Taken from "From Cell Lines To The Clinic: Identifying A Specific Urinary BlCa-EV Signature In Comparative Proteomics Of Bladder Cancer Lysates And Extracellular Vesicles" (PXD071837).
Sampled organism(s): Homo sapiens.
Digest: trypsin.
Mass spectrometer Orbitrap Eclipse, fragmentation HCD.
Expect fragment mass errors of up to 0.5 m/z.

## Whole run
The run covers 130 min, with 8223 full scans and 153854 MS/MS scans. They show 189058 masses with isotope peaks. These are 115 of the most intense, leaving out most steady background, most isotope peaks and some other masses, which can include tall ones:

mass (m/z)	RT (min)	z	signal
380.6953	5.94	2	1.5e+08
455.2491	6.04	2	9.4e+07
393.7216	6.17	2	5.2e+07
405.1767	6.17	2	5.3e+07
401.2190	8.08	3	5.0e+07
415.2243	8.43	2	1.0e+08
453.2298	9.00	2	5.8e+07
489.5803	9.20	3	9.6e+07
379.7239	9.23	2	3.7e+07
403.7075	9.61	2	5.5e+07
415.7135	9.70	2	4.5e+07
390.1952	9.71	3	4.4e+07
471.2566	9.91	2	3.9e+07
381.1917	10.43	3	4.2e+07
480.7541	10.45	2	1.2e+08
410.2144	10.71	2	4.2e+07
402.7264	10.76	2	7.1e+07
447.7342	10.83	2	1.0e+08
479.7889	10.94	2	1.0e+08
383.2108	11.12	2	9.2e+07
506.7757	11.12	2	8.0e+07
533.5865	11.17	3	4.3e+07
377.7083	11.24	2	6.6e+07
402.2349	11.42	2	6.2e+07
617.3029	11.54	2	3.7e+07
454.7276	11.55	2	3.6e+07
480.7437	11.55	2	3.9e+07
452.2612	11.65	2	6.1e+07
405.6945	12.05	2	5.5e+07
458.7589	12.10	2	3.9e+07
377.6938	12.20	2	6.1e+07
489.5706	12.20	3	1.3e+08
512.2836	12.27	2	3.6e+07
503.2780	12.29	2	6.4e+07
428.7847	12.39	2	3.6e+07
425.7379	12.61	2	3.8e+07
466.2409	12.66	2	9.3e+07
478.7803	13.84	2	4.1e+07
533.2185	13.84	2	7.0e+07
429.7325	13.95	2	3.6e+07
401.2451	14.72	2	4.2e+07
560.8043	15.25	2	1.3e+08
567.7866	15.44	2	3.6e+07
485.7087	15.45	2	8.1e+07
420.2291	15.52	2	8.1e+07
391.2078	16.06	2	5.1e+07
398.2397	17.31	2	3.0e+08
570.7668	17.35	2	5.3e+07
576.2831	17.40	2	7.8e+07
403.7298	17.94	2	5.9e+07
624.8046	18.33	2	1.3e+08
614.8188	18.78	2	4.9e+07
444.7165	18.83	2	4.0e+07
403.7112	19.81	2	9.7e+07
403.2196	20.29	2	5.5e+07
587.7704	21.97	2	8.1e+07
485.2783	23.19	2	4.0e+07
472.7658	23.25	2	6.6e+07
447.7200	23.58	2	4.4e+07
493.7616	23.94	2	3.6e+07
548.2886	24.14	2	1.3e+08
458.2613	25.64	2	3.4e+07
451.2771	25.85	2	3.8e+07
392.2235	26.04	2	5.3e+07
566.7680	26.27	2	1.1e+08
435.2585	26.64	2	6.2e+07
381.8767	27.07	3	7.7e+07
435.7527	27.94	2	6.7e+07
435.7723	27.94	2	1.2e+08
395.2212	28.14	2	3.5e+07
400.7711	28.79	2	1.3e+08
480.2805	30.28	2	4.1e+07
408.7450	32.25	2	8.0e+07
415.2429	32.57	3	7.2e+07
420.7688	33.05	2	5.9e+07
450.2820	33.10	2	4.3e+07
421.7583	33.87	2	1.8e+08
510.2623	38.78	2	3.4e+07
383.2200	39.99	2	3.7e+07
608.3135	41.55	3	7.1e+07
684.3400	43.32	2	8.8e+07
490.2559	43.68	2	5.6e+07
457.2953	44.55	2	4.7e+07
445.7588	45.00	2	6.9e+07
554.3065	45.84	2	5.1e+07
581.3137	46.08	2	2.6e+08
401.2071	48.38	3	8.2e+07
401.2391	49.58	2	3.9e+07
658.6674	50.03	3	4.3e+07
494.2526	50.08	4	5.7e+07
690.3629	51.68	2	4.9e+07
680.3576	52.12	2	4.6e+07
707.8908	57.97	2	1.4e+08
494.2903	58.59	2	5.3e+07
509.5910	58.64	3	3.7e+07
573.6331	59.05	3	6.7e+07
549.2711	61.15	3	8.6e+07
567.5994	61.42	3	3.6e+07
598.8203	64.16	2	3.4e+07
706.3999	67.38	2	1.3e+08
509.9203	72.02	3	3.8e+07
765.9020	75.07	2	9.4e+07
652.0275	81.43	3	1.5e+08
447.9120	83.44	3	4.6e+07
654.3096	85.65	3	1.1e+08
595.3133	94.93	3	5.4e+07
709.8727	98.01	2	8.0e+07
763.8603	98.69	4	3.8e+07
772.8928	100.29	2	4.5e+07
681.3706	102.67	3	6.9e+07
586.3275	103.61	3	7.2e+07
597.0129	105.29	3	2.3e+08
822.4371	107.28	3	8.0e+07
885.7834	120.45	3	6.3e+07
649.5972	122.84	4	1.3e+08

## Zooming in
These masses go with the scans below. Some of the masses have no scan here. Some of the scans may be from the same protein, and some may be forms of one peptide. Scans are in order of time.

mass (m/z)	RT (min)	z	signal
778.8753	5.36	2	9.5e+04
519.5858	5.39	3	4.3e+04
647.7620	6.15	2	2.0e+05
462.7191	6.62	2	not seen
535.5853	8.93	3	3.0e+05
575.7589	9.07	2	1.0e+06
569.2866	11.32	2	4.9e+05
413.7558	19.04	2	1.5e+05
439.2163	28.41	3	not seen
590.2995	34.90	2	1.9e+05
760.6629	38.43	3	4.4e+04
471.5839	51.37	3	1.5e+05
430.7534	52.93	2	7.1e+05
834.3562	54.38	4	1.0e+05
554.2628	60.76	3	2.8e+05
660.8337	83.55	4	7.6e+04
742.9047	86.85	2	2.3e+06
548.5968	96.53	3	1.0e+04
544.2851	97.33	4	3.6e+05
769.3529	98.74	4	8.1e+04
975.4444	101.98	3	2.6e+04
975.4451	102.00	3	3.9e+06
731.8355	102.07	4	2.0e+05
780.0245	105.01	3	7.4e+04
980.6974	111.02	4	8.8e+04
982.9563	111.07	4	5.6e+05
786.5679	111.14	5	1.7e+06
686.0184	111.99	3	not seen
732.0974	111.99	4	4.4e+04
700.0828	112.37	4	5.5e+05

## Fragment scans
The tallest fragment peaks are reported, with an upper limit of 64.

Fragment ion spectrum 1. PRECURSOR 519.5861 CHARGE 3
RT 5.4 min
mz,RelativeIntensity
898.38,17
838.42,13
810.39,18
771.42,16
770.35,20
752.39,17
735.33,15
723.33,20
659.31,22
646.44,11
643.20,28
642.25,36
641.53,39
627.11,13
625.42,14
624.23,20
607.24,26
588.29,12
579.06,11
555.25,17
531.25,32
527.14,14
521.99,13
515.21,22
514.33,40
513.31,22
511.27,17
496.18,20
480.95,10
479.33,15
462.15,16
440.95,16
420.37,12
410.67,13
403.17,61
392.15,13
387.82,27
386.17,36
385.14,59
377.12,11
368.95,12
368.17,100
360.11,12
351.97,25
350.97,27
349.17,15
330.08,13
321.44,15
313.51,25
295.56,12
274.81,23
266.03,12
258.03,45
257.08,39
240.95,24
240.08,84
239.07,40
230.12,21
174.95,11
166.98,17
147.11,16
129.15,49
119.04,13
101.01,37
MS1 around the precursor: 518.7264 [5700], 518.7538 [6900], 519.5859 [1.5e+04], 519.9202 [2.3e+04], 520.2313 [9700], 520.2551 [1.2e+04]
Proposed sequence: EQQQQQQQQQQK
Chance of being right: 0.99
Other contenders: -
Protein: ATP-binding cassette sub-family F member 1 (ABCF1, Q8NE71) (or a close relative)
Labelled peaks:
- y1-18, 129.15
- y1, 147.11
- a2, 230.12
- b2-18, 240.08
- y2-18, 257.08
- b2, 258.03
- y3-18, 385.14
- y3, 403.17
- b4-18, 496.18
- y4, 531.25
- b5-18, 624.23
- b5, 642.25
- y5, 659.31
- b6, 770.35
- b7, 898.38

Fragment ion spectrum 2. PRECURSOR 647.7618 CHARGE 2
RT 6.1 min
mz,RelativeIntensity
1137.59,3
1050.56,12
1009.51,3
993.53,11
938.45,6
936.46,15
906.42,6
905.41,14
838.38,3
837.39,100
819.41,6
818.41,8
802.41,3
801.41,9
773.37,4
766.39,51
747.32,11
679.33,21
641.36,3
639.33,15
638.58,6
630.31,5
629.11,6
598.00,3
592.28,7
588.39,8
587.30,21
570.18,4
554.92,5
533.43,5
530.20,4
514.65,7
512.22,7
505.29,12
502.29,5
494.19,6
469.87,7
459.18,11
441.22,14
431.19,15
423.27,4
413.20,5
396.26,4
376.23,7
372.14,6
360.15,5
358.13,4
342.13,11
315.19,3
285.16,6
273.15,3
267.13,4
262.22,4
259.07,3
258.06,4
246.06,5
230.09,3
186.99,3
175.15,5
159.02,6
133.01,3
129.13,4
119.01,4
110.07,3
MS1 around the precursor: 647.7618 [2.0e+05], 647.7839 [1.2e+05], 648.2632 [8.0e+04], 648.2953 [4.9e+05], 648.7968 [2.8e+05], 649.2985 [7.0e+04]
Proposed sequence: GATC(+57.02)SAC(+57.02)PNNDK
Chance of being right: 0.99
Other contenders: -
Protein: Glioma pathogenesis-related protein 1 (GLIPR1, P48060)
Labelled peaks:
- b3, 230.09
- y2, 262.22
- y3-18, 358.13
- b4-18, 372.14
- y3, 376.23
- b5-18, 459.18
- b6-18, 530.20
- y9(2+), 533.43
- y5-17, 570.18
- y5, 587.30
- y5 isotope, 588.39
- y6, 747.32
- y7-17, 801.41
- y7-17 isotope, 802.41
- y7, 818.41
- y8, 905.41
- y8 isotope, 906.42

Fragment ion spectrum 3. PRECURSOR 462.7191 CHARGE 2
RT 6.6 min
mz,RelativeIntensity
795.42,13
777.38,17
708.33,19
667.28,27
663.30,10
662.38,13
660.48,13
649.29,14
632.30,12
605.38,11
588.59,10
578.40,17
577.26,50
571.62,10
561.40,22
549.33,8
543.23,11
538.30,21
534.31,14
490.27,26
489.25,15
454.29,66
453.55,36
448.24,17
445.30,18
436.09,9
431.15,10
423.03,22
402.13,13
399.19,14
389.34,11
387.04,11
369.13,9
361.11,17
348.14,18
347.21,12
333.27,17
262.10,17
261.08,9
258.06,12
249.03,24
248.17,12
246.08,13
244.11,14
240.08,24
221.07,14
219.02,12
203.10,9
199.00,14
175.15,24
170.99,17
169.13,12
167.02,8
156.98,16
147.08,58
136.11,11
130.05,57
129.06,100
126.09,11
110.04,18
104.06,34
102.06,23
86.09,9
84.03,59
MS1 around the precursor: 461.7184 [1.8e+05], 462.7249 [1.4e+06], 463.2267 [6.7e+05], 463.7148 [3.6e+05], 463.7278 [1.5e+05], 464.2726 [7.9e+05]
Proposed sequence: EKEDFEK
Chance of being right: 0.85
Other contenders: something unlisted (0.15)
Protein: Bifunctional glutamate/proline--tRNA ligase (EPRS1, P07814)
Labelled peaks:
- a1, 102.06
- y1-18, 129.06
- y1, 147.08
- b2-18, 240.08
- b2, 258.06
- b3-18, 369.13
- b3, 387.04
- y3, 423.03
- prec-18(2+), 453.55
- y4, 538.30
- b5-17, 632.30
- b5, 649.29
- y5, 667.28
- y6, 795.42

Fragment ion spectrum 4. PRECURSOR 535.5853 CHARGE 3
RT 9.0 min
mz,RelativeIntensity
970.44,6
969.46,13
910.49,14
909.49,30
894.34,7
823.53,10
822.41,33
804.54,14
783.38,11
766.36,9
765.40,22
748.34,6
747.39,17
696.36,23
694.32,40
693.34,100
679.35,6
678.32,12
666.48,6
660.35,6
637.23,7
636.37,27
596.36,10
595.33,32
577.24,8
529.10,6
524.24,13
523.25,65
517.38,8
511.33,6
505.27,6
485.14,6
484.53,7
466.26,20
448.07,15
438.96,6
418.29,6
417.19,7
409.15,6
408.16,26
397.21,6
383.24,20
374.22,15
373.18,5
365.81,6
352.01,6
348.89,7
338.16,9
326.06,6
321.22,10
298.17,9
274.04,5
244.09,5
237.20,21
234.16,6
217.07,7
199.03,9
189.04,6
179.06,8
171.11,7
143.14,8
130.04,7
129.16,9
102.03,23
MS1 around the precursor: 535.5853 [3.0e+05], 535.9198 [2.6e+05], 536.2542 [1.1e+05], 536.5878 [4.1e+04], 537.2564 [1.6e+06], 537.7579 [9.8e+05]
Proposed sequence: VHTQETSEGLDSSSK
Chance of being right: 0.99
Other contenders: -
Protein: Glutathione S-transferase C-terminal domain-containing protein (GSTCD, Q8NEC7)
Labelled peaks:
- y1-18, 129.16
- y2, 234.16
- b2, 237.20
- b5(2+), 298.17
- y3, 321.22
- b3, 338.16
- b7-18(2+), 383.24
- y4, 408.16
- y4 isotope, 409.15
- b4, 466.26
- b9(2+), 485.14
- y5-18, 505.27
- y5, 523.25
- y5 isotope, 524.24
- b5-18, 577.24
- b5, 595.33
- b5 isotope, 596.36
- y6, 636.37
- y6 isotope, 637.23
- b6-18, 678.32
- y7, 693.34
- y7 isotope, 694.32
- b6, 696.36
- b7-18, 765.40
- b7-18 isotope, 766.36
- b7, 783.38
- y8, 822.41
- y8 isotope, 823.53
- y9, 909.49
- y9 isotope, 910.49
- b9, 969.46
- b9 isotope, 970.44

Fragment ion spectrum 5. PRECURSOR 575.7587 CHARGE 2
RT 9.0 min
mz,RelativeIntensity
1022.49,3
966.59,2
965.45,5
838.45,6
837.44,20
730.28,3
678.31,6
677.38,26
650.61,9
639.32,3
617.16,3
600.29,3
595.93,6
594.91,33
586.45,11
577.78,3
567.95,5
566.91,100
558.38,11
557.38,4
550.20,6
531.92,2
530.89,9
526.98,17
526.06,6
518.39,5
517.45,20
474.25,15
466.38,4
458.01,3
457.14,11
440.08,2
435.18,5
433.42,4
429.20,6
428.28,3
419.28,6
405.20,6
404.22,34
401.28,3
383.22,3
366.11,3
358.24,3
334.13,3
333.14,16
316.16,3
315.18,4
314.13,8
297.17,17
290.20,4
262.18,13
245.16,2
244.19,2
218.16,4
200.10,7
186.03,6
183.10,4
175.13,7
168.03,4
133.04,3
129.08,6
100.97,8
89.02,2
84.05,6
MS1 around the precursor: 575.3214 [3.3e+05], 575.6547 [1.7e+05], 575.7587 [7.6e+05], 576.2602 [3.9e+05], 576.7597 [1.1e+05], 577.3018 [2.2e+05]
Proposed sequence: QGQC(+57.02)C(+57.02)IAASR
Chance of being right: 0.99
Other contenders: -
Protein: Aldehyde dehydrogenase 1A1 (ALDH1A1, P00352)
Labelled peaks:
- a1, 100.97
- b2-18, 168.03
- y1, 175.13
- b2, 186.03
- y2-18, 244.19
- y2-17, 245.16
- y2, 262.18
- b3-17, 297.17
- b3, 314.13
- y3, 333.14
- y4, 404.22
- y4 isotope, 405.20
- y7(2+), 419.28
- b4-17, 457.14
- b4-17 isotope, 458.01
- b4, 474.25
- y5, 517.45
- y5 isotope, 518.39
- prec-18(2+), 566.91
- b5-17, 617.16
- y6, 677.38
- y6 isotope, 678.31
- b6-17, 730.28
- y7, 837.44
- y7 isotope, 838.45
- y8, 965.45
- y8 isotope, 966.59
- y9, 1022.49

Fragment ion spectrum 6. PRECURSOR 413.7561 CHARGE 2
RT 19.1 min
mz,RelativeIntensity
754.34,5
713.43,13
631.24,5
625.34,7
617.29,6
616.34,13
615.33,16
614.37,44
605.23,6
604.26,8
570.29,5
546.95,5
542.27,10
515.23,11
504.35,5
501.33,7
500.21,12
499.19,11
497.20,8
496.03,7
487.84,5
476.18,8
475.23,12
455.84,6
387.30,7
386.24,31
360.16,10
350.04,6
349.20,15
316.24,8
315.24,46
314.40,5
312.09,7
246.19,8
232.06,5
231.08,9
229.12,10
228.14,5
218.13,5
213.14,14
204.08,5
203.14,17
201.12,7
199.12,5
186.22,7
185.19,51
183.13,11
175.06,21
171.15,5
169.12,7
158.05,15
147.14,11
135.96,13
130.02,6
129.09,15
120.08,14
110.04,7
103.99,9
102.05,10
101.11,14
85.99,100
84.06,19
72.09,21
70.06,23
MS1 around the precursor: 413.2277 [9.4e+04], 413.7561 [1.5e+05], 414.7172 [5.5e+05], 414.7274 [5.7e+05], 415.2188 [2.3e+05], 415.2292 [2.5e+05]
Proposed sequence: IVVEAPAK
Chance of being right: 0.99
Other contenders: -
Protein: Origin recognition complex subunit 6 (ORC6, Q9Y5N6)
Labelled peaks:
- Imm-P, 70.06
- Imm-V, 72.09
- y1-18, 129.09
- y1, 147.14
- a2, 185.19
- y2-17, 201.12
- b2, 213.14
- y2, 218.13
- y3, 315.24
- y4, 386.24
- y4 isotope, 387.30
- y5-18, 497.20
- y5, 515.23
- y6, 614.37
- y6 isotope, 615.33
- y7, 713.43

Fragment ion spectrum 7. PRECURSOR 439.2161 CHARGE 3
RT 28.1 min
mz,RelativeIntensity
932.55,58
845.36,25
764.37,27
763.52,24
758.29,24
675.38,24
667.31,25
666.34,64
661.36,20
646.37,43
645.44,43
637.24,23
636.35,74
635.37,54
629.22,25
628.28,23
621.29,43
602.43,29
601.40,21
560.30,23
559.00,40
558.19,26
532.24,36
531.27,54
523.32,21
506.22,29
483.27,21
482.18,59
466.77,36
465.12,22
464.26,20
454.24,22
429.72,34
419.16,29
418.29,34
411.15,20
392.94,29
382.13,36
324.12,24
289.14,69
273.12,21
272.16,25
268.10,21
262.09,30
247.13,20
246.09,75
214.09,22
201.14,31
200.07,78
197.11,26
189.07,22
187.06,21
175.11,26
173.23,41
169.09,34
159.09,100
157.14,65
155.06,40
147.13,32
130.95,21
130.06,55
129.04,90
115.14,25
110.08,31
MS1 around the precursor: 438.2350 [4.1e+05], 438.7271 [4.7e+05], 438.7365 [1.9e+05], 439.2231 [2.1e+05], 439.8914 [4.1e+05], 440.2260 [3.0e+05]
Proposed sequence: AGAAISSHMDIDK
Chance of being right: 0.99
Other contenders: -
Protein: Aldehyde dehydrogenase 1A1 (ALDH1A1, P00352)
Labelled peaks:
- Imm-H, 110.08
- b2, 129.04
- y1, 147.13
- b3, 200.07
- y2, 262.09
- y8(2+), 466.77
- y9(2+), 523.32
- b7, 558.19
- y10(2+), 559.00
- y5, 621.29
- y6, 758.29
- y7, 845.36
- y8, 932.55

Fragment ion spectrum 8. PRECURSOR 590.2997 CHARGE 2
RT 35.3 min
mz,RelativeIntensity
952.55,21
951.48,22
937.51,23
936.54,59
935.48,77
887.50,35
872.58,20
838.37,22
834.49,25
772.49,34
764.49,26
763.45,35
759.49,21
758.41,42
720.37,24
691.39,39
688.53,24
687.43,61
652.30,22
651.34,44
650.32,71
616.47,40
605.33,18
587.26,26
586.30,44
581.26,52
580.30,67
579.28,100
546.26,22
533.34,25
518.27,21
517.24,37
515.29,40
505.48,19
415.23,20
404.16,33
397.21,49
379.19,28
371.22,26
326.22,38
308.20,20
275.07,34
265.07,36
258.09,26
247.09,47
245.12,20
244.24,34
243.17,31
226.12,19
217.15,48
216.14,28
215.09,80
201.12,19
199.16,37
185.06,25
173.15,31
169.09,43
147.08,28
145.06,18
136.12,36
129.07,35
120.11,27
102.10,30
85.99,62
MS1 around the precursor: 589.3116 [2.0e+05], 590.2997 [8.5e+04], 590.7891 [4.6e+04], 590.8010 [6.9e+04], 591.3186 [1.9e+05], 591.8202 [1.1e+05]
Proposed sequence: EYEAAVEQLK
Chance of being right: 0.90
Other contenders: -
Labelled peaks:
- Imm-L/I, 85.99
- a1, 102.10
- y1-18, 129.07
- Imm-Y, 136.12
- y1, 147.08
- a2, 265.07
- b2-18, 275.07
- b3-18, 404.16
- y4, 517.24
- b5-18, 546.26
- y5, 616.47
- y6, 687.43
- y6 isotope, 688.53
- y7, 758.41
- y7 isotope, 759.49
- y8, 887.50

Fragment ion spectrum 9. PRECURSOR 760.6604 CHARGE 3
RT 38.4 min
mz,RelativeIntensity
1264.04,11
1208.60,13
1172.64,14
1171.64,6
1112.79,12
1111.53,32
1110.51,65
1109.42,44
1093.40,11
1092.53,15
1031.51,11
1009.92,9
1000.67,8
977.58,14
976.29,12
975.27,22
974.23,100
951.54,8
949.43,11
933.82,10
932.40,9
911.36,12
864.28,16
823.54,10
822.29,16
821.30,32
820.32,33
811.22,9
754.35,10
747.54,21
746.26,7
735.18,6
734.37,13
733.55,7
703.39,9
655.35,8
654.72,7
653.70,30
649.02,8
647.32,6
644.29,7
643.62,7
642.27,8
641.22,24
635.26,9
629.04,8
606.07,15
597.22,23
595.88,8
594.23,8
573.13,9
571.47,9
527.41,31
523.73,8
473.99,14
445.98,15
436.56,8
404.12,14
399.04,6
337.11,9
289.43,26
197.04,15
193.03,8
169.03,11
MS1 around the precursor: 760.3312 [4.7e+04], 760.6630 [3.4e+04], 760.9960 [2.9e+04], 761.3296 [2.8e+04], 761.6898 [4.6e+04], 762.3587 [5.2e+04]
Proposed sequence: GYIGTHC(+57.02)GQPVC(+57.02)ESGC(+57.02)LN(+0.98)GGR
Chance of being right: 0.85
Other contenders: something unlisted (0.15)
Protein: Fibrillin-1 (FBN1, P35555)
Labelled peaks:
- a2, 193.03
- y4, 404.12
- b10-18(2+), 527.41
- y12(2+), 653.70
- y7, 734.37
- y7 isotope, 735.18
- y14(2+), 746.26
- y9-18, 932.40
- y18(2+) or b9, 974.23
- y10, 1110.51
- y10 isotope, 1111.53

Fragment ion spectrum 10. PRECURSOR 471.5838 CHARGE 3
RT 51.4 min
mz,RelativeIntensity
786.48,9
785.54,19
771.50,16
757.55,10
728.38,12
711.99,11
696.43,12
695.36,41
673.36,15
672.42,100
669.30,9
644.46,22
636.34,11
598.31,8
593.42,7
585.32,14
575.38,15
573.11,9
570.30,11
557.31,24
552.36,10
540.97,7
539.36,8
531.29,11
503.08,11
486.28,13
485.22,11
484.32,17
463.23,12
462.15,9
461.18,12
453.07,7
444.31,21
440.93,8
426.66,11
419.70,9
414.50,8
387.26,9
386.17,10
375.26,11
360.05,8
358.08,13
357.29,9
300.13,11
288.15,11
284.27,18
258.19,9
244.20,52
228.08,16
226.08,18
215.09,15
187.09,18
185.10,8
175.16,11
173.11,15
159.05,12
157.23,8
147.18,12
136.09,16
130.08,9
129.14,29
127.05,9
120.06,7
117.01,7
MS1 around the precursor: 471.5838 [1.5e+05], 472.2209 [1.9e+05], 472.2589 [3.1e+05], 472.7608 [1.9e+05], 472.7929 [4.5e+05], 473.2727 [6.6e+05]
Proposed sequence: VQLTYLPHGC(+57.02)PK
Chance of being right: 0.99
Other contenders: -
Protein: Inositol hexakisphosphate and diphosphoinositol-pentakisphosphate kinase 2 (PPIP5K2, O43314)
Labelled peaks:
- y1-18, 129.14
- Imm-Y, 136.09
- y1, 147.18
- b2, 228.08
- y2, 244.20
- b6(2+), 360.05
- y3-18, 386.17
- y4, 461.18
- y8(2+), 486.28
- b10(2+), 585.32
- y10(2+), 593.42
- y5, 598.31
- y6, 695.36
- y6 isotope, 696.43

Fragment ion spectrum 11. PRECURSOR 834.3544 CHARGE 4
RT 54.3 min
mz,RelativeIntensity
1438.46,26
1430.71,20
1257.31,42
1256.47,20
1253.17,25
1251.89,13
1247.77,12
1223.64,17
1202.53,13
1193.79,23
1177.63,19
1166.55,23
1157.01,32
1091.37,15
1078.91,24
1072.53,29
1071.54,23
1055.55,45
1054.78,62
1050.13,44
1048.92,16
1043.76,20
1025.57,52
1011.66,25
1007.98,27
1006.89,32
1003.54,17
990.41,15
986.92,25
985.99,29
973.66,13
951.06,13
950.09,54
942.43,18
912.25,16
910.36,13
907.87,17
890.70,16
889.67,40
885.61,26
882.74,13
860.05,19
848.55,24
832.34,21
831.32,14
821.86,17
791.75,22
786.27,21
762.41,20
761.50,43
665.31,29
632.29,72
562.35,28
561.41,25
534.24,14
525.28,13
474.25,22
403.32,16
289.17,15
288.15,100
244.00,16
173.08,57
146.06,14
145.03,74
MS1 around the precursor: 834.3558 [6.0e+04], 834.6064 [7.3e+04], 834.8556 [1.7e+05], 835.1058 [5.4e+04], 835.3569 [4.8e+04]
Proposed sequence: TAMSTPHVAEPAENEQDEQDENGAEASADLR and a sodium ion in place of a proton (+21.982 Da), position not fixed by the fragments
Chance of being right: 0.90
Other contenders: -
Protein: Moesin (MSN, P26038)
Labelled peaks:
- a2 or y2(2+), 145.03
- b2, 173.08
- y2, 288.15
- y3, 403.32
- y4 or b5-18, 474.25
- y5, 561.41
- y6, 632.29
- y7, 761.50
- y7 isotope, 762.41
- y8, 832.34
- y16(2+), 885.61
- y9, 889.67
- y9 isotope, 890.70
- y17(2+), 950.09
- y10, 1003.54
- y18(2+), 1006.89
- b10, 1025.57
- y19(2+), 1071.54
- y30(3+), 1078.91
- b21(2+), 1166.55
- b12, 1193.79
- b22(2+), 1223.64
- y12, 1247.77
- b23(2+), 1251.89

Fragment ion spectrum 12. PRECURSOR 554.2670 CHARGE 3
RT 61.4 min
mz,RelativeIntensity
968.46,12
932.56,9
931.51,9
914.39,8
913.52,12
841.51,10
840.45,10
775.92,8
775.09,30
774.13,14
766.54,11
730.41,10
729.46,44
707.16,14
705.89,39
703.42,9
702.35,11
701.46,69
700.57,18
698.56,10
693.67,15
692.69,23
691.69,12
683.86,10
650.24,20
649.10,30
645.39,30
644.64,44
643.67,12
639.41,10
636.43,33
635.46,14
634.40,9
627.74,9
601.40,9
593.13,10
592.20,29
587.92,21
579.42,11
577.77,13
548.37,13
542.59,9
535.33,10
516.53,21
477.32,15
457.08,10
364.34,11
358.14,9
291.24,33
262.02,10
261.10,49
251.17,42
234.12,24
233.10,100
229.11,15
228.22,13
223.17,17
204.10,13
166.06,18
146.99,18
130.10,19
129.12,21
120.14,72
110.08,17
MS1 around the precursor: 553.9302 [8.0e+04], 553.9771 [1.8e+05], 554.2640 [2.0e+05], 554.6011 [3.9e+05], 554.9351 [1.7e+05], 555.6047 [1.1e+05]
Proposed sequence: YPEPSGALPGDDLSSR
Chance of being right: 0.70
Other contenders: something unlisted (0.30)
Protein: Homeobox protein Hox-C13 (HOXC13, P31276), if the peptide is right
Labelled peaks:
- a2, 233.10
- b2, 261.10
- b9(2+), 457.08
- prec-18(3+), 548.37
- y12(2+), 587.92
- y13(2+), 636.43
- b14(2+), 700.57

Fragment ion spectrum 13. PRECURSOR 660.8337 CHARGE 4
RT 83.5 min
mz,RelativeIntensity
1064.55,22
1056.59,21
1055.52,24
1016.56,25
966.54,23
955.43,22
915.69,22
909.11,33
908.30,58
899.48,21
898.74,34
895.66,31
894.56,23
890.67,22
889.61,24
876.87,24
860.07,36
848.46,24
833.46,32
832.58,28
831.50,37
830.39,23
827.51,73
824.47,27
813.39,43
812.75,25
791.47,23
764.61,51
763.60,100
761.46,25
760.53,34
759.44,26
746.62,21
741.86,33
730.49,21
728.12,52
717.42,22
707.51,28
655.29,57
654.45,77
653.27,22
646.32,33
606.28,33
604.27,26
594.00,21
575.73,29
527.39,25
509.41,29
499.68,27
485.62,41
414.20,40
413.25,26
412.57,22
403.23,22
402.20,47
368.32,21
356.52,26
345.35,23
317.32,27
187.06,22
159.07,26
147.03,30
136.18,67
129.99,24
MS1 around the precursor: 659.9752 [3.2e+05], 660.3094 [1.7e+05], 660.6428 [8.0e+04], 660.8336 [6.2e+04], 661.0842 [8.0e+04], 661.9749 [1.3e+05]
Proposed sequence: GRPAPGFHHGDGPGNAVQEIMIPASK
Chance of being right: 0.85
Other contenders: something unlisted (0.15)
Protein: Far upstream element-binding protein 1 (FUBP1, Q96AE4)
Labelled peaks:
- y1-17, 129.99
- y1, 147.03
- y4, 402.20
- b15(3+), 485.62
- b12(2+) or y11(2+), 594.00
- y6, 646.32
- y14(2+) or b15(2+), 728.12
- y7, 759.44
- b16(2+), 763.60
- b17(2+), 812.75
- b18(2+), 876.87
- y9, 1016.56

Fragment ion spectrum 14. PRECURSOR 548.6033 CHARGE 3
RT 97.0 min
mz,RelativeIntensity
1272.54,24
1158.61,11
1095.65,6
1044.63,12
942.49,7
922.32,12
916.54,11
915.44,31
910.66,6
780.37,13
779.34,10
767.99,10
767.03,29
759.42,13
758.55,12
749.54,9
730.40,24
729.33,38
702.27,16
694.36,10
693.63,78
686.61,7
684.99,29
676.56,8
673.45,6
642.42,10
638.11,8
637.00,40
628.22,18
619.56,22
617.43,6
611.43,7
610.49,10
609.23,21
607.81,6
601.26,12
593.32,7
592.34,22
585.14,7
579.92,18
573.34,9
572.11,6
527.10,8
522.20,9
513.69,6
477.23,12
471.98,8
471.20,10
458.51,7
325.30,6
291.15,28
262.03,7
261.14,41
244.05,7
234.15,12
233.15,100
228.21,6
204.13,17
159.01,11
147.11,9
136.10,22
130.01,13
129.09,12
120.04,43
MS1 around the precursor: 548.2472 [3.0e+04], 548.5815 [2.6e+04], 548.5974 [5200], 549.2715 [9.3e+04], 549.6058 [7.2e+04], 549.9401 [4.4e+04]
Proposed sequence: REAEAAMRNGGQPEK
Chance of being right: 0.99
Other contenders: -
Protein: 25-hydroxyvitamin D-1 alpha hydroxylase, mitochondrial (CYP27B1, O15528)
Labelled peaks:
- a1 or y1-18, 129.09
- y1-17, 130.01
- y1, 147.11
- b8(2+), 458.51
- b11(2+), 572.11
- y11(2+), 579.92
- b6, 628.22
- b13(2+), 684.99
- y7, 729.33
- y7 isotope, 730.40
- b14(2+), 749.54
- b7, 759.42
- b8, 915.44
- b8 isotope, 916.54
- y11, 1158.61

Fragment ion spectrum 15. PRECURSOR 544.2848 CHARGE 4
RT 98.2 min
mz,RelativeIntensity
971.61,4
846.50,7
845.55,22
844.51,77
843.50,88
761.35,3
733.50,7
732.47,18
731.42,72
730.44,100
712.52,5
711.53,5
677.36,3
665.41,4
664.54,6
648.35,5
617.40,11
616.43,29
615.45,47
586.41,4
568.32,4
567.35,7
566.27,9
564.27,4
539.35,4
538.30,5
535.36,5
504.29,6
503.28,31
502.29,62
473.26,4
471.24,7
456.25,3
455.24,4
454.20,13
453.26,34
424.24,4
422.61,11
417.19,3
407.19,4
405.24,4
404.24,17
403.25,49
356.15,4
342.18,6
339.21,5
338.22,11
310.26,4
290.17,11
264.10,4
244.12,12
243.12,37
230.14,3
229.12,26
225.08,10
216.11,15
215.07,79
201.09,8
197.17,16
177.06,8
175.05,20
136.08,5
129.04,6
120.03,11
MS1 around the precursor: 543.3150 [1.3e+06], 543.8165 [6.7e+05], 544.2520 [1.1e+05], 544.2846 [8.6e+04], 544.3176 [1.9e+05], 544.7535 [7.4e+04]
Proposed sequence: DLEENIEIC(+57.02)SQKLVRAEK
Chance of being right: 0.98
Other contenders: -
Protein: Dynein axonemal heavy chain 3 (DNAH3, Q8TD57)
Labelled peaks:
- a2, 201.09
- b2, 229.12
- y7(2+) or b7(2+), 422.61
- b12(2+), 730.44
- y7, 843.50
- y8, 971.61

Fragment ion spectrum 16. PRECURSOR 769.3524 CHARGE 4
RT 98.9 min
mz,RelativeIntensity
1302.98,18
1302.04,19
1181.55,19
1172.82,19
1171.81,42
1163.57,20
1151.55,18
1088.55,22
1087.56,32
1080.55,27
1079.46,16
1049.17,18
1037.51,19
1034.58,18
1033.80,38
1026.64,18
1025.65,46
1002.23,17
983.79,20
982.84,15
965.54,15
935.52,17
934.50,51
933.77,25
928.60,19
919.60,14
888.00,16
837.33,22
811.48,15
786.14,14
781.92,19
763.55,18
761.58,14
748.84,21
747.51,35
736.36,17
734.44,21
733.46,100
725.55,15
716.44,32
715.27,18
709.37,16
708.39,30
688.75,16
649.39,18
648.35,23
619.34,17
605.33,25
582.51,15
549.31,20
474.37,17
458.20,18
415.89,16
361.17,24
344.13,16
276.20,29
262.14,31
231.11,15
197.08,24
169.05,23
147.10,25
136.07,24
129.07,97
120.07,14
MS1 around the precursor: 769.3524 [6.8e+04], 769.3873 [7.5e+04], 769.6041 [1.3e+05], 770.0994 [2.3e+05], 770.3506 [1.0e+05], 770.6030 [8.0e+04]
Proposed sequence: KFPVFNPATEEELC(+57.02)QVEEGDKEDVDK and a sodium ion in place of a proton (+21.982 Da), position not fixed by the fragments
Chance of being right: 0.90
Other contenders: -
Protein: Aldehyde dehydrogenase 1A1 (ALDH1A1, P00352)
Labelled peaks:
- Imm-F, 120.07
- y1-18, 129.07
- y1, 147.10
- y2, 262.14
- b2, 276.20
- y3, 361.17
- b7(2+), 415.89
- y10(2+), 582.51
- y5, 605.33
- b5, 619.34
- b6-17, 716.44
- y18(3+), 725.55
- b6 or y6, 733.46
- y25(3+), 982.84
- y18(2+), 1087.56
- y10, 1163.57
- y20(2+) or b20(2+), 1171.81
- y22(2+), 1302.04

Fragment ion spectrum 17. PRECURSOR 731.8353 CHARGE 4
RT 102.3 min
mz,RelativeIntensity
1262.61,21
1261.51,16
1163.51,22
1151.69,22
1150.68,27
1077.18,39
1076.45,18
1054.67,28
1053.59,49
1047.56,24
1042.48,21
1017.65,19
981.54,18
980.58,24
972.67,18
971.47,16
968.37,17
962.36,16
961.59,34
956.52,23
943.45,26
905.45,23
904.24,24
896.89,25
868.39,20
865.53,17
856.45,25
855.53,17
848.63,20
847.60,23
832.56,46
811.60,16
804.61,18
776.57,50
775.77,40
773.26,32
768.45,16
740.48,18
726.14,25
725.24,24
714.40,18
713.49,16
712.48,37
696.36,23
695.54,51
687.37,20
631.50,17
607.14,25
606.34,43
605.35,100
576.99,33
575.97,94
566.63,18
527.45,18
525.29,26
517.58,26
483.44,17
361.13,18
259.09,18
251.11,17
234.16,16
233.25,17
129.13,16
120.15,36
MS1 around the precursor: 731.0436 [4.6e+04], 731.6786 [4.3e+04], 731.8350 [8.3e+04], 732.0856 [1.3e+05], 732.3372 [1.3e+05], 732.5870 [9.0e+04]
Proposed sequence: FPVFNPATEEELC(+57.02)QVEEGDKEDVDK
Chance of being right: 0.99
Other contenders: -
Protein: Aldehyde dehydrogenase 1A1 (ALDH1A1, P00352)
Labelled peaks:
- Imm-F, 120.15
- y1-18, 129.13
- y3, 361.13
- y5 or b5, 605.35
- y12(2+), 695.54
- b7, 773.26
- y13(2+), 775.77
- y14(2+), 832.56
- b8-18, 856.45
- y15(2+), 896.89
- y16(2+), 961.59
- y18(2+), 1076.45
- y10, 1163.51
- b11, 1261.51
- y11, 1262.61

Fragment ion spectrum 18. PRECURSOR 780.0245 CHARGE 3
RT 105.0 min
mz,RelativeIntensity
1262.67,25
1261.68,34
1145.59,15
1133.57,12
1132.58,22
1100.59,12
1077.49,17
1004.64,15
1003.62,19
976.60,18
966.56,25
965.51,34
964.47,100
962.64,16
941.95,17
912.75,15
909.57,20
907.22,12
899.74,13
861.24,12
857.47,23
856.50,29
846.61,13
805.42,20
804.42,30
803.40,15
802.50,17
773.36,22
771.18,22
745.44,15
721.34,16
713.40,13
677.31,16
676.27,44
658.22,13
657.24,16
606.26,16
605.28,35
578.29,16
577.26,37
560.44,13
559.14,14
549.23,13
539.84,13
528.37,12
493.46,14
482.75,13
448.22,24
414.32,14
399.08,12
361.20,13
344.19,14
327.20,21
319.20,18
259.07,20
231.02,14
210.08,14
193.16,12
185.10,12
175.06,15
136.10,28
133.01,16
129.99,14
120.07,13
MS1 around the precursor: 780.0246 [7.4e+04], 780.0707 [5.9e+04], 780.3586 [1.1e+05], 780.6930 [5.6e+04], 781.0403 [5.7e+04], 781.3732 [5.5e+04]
Relative to scan 17, this peptide measures about 586.26 Da lighter. Recurring here: scan 17's b7 and b11. Moved by the same mass, divided by the ion's charge: scan 17's y10 to 577.26 (y5 here), y11 to 676.27 (y6 here), y13(2+) to 482.75 (y8(2+) here).
Proposed sequence: FPVFNPATEEELC(+57.02)QVEEGDK
Chance of being right: 0.99
Other contenders: -
Protein: Aldehyde dehydrogenase 1A1 (ALDH1A1, P00352)
Labelled peaks:
- Imm-F, 120.07
- y3, 319.20
- b3, 344.19
- y4, 448.22
- y8(2+), 482.75
- y5, 577.26
- y5 isotope, 578.29
- b5, 605.28
- b5 isotope, 606.26
- y6, 676.27
- y6 isotope, 677.31
- a7, 745.44
- b7, 773.36
- y7, 804.42
- y7 isotope, 805.42
- b8-18, 856.50
- y8, 964.47
- y8 isotope, 965.51
- b9, 1003.62
- b9 isotope, 1004.64
- y9, 1077.49
- b10, 1132.58
- b10 isotope, 1133.57
- b11, 1261.68
- b11 isotope, 1262.67

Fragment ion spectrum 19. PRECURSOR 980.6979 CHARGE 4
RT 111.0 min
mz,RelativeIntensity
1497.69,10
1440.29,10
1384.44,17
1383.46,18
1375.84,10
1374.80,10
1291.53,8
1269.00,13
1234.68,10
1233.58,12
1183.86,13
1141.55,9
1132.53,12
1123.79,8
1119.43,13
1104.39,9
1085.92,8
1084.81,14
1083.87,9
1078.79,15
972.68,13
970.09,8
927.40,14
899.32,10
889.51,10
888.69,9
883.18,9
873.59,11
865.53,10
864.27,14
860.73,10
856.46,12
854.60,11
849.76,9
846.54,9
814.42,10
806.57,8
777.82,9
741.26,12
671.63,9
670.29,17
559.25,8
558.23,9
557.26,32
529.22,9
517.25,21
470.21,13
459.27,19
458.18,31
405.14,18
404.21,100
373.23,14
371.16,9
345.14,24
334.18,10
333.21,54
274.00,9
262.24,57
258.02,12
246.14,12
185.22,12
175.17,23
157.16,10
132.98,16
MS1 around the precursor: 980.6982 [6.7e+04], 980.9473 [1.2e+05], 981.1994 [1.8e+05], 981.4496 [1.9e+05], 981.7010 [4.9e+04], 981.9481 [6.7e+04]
Relative to scan 5, this peptide measures about 2769.26 Da heavier. Shared peaks include that scan's y1, y2, y3, y4 and y5.
Proposed sequence: SPC(+57.02)IVLADADLDNAVEFAHHGVFYHQGQC(+57.02)C(+47.98)IAASR
Chance of being right: 0.85
Other contenders: something unlisted (0.15)
Protein: Aldehyde dehydrogenase 1A1 (ALDH1A1, P00352)
Labelled peaks:
- a2 or y1-18, 157.16
- y1, 175.17
- b2, 185.22
- y2, 262.24
- y3, 333.21
- b3, 345.14
- y4, 404.21
- y4 isotope, 405.14
- b4, 458.18
- y5, 517.25
- a5, 529.22
- b5, 557.26
- b5 isotope, 558.23
- b6, 670.29
- b7, 741.26
- b8, 856.46
- b9 or b25(3+), 927.40
- b26(3+), 970.09
- y19(2+), 1119.43
- y10, 1141.55
- y20(2+), 1183.86
- y22(2+), 1269.00
- y24(2+), 1383.46

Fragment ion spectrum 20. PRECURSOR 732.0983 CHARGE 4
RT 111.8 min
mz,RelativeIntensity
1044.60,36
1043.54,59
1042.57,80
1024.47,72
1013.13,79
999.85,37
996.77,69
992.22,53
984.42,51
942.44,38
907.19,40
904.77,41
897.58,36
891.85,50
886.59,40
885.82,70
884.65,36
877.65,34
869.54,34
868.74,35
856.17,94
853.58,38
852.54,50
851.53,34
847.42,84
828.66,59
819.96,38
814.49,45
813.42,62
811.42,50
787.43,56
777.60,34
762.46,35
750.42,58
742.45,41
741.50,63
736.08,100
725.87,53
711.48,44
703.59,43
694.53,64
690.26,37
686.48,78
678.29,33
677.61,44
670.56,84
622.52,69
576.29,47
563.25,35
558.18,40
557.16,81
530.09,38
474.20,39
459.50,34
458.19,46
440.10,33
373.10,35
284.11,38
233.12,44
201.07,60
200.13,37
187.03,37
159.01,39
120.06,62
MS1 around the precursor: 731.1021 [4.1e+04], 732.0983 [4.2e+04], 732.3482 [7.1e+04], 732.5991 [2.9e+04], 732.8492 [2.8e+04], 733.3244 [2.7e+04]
Compared with scan 19, this peptide measures about 994.40 Da lighter. Shared peaks include scan 19's b4, b6 and b7. Moved by the same mass, divided by the ion's charge: that scan's y24(2+) to 885.82 (y15(2+) here).
Proposed sequence: SPC(+57.02)IVLADADLDNAVEFAHHGVFYHQ
Chance of being right: 0.99
Other contenders: -
Protein: Aldehyde dehydrogenase 1A1 (ALDH1A1, P00352)
Labelled peaks:
- Imm-F, 120.06
- y2, 284.11
- b4, 458.19
- b6, 670.56
- b7, 741.50
- y6, 750.42
- y14(2+), 828.66
- y15(2+), 885.82
- y8, 1024.47
- b10, 1042.57
- b10 isotope, 1043.54

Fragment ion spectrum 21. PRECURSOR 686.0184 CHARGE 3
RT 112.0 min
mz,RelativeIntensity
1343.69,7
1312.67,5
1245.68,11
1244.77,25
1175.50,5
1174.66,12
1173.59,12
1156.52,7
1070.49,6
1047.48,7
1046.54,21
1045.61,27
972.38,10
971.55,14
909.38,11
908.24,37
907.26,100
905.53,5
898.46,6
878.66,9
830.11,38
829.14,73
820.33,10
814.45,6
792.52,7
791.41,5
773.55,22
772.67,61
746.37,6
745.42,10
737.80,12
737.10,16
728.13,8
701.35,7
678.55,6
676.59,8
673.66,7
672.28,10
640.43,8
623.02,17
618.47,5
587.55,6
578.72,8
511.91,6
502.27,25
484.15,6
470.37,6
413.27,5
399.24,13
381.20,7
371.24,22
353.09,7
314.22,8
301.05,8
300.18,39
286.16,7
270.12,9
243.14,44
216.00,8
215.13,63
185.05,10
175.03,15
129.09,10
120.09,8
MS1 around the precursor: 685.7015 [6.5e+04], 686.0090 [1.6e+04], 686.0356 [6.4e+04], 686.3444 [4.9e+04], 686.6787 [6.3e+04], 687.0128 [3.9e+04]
Proposed sequence: unknown

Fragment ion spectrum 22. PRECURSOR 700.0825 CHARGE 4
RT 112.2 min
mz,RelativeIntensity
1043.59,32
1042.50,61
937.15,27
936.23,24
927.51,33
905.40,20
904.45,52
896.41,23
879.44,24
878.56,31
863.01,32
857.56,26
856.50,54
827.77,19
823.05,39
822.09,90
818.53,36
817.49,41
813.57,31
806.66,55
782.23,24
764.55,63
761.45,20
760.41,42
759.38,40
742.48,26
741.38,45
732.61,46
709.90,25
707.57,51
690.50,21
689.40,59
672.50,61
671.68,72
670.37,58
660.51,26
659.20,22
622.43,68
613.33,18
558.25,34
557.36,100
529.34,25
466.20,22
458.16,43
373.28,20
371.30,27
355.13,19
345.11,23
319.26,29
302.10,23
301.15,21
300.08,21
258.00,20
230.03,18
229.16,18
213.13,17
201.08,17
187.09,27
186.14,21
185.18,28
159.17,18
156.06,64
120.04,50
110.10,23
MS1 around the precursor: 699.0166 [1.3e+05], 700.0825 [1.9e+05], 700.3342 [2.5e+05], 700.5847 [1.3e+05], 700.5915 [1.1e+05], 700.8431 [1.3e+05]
Relative to scan 20, the neutral mass is about 128.06 Da lighter. Recurring here: that scan's b4, b6, b7 and b10. Moved by the same mass, divided by the ion's charge: scan 20's y2 to 156.06 (y1 here), y8 to 896.41 (y7 here), y14(2+) to 764.55 (y13(2+) here), y15(2+) to 822.09 (y14(2+) here).
Proposed sequence: SPC(+57.02)IVLADADLDNAVEFAHHGVFYH
Chance of being right: 0.99
Other contenders: -
Protein: Aldehyde dehydrogenase 1A1 (ALDH1A1, P00352)
Labelled peaks:
- Imm-H, 110.10
- Imm-F, 120.04
- y1, 156.06
- b2, 185.18
- y2, 319.26
- b3, 345.11
- b4, 458.16
- y3, 466.20
- a5, 529.34
- b5, 557.36
- b5 isotope, 558.25
- y5 or y10(2+), 622.43
- b6, 670.37
- y12(2+), 707.57
- b7, 741.38
- b7 isotope, 742.48
- y6, 759.38
- y13(2+), 764.55
- y14(2+), 822.09
- b8, 856.50
- b8 isotope, 857.56
- y15(2+), 878.56
- y7, 896.41
- y24(3+), 904.45
- b9, 927.51
- y16(2+), 936.23
- b10, 1042.50
- b10 isotope, 1043.59

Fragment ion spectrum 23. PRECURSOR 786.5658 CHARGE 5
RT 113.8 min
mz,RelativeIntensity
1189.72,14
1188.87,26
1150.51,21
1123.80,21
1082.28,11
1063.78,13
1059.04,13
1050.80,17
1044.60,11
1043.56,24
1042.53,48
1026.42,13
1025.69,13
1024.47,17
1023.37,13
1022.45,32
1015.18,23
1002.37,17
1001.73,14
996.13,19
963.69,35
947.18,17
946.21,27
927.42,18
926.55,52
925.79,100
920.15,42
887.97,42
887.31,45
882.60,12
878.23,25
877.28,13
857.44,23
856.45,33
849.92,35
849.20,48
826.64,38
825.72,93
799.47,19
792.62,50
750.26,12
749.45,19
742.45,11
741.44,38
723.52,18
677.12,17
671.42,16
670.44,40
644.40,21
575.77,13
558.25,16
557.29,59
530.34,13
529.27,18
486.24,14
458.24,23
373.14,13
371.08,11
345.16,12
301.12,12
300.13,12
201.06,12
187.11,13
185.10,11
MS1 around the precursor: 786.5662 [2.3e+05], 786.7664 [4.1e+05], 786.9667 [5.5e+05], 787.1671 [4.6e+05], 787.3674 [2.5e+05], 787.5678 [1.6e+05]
Compared with scan 19, this peptide measures about 9.03 Da heavier. Shared peaks include that scan's b2, b3, b4, b5, b6, b7 and b8. Moved by the same mass, divided by the ion's charge: that scan's y10 to 1150.51, y19(2+) to 1123.80.
Proposed sequence: SPC(+57.02)IVLADADLDNAVEFAHHGVFYHQGQC(+57.02)C(+57.02)IAASR
Chance of being right: 0.99
Other contenders: -
Protein: Aldehyde dehydrogenase 1A1 (ALDH1A1, P00352)
Labelled peaks:
- b2, 185.10
- b3, 345.16
- b4, 458.24
- a5, 529.27
- b5, 557.29
- b5 isotope, 558.25
- y10(2+), 575.77
- y11(2+), 644.40
- b6, 670.44
- b6 isotope, 671.42
- b7-18, 723.52
- b7, 741.44
- b7 isotope, 742.45
- y20(3+), 792.62
- y13(2+), 799.47
- y21(3+), 825.72
- y22(3+) or y14(2+), 849.20
- b8, 856.45
- b8 isotope, 857.44
- y23(3+), 887.31
- y24(3+), 925.79
- y16(2+), 946.21
- y26(3+), 1001.73
- y9, 1022.45
- y9 isotope, 1023.37
- b10-18, 1024.47
- b10, 1042.53
- b10 isotope, 1043.56
- y28(3+), 1063.78
- y19(2+), 1123.80
- y10, 1150.51

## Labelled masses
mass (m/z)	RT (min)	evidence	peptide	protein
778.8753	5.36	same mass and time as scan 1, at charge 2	EQQQQQQQQQQK	ABCF1 (or a close relative)
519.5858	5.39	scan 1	EQQQQQQQQQQK	ABCF1 (or a close relative)
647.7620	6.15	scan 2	GATC(+57.02)SAC(+57.02)PNNDK	GLIPR1
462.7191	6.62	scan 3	EKEDFEK	EPRS1
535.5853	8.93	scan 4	VHTQETSEGLDSSSK	GSTCD
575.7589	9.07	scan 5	QGQC(+57.02)C(+57.02)IAASR	ALDH1A1
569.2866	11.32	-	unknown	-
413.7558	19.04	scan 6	IVVEAPAK	ORC6
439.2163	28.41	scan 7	AGAAISSHMDIDK	ALDH1A1
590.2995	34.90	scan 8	EYEAAVEQLK	-
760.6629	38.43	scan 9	GYIGTHC(+57.02)GQPVC(+57.02)ESGC(+57.02)LN(+0.98)GGR	FBN1
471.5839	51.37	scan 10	VQLTYLPHGC(+57.02)PK	PPIP5K2
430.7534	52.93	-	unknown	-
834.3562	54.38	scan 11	TAMSTPHVAEPAENEQDEQDENGAEASADLR + a sodium ion in place of a proton (+21.982 Da) (site open)	MSN
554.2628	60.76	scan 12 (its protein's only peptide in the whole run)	YPEPSGALPGDDLSSR (uncertain)	HOXC13, if the peptide is right (rests on one peptide)
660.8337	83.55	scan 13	GRPAPGFHHGDGPGNAVQEIMIPASK	FUBP1
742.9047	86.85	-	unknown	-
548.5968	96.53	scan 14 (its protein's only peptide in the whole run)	REAEAAMRNGGQPEK	CYP27B1 (rests on one peptide)
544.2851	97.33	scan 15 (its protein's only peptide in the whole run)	DLEENIEIC(+57.02)SQKLVRAEK	DNAH3 (rests on one peptide)
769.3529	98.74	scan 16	KFPVFNPATEEELC(+57.02)QVEEGDKEDVDK with a sodium ion in place of a proton (+21.982 Da); the site is not settled	ALDH1A1
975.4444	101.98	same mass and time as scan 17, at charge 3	FPVFNPATEEELC(+57.02)QVEEGDKEDVDK	ALDH1A1
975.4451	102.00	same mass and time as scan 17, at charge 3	FPVFNPATEEELC(+57.02)QVEEGDKEDVDK	ALDH1A1
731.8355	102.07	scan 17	FPVFNPATEEELC(+57.02)QVEEGDKEDVDK	ALDH1A1
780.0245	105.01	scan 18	FPVFNPATEEELC(+57.02)QVEEGDK	ALDH1A1
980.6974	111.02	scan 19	SPC(+57.02)IVLADADLDNAVEFAHHGVFYHQGQC(+57.02)C(+47.98)IAASR	ALDH1A1
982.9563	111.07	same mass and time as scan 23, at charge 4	SPC(+57.02)IVLADADLDNAVEFAHHGVFYHQGQC(+57.02)C(+57.02)IAASR	ALDH1A1
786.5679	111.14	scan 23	SPC(+57.02)IVLADADLDNAVEFAHHGVFYHQGQC(+57.02)C(+57.02)IAASR	ALDH1A1
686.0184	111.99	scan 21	unknown	-
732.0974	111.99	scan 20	SPC(+57.02)IVLADADLDNAVEFAHHGVFYHQ	ALDH1A1
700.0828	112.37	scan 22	SPC(+57.02)IVLADADLDNAVEFAHHGVFYH	ALDH1A1

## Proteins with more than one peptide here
- Scans 5, 7, 16, 17, 18, 19, 20, 22 and 23: 8 peptides of Aldehyde dehydrogenase 1A1 (ALDH1A1, P00352). These scans cover residues 37-62, 229-241 and 274-308 of its 501 residues.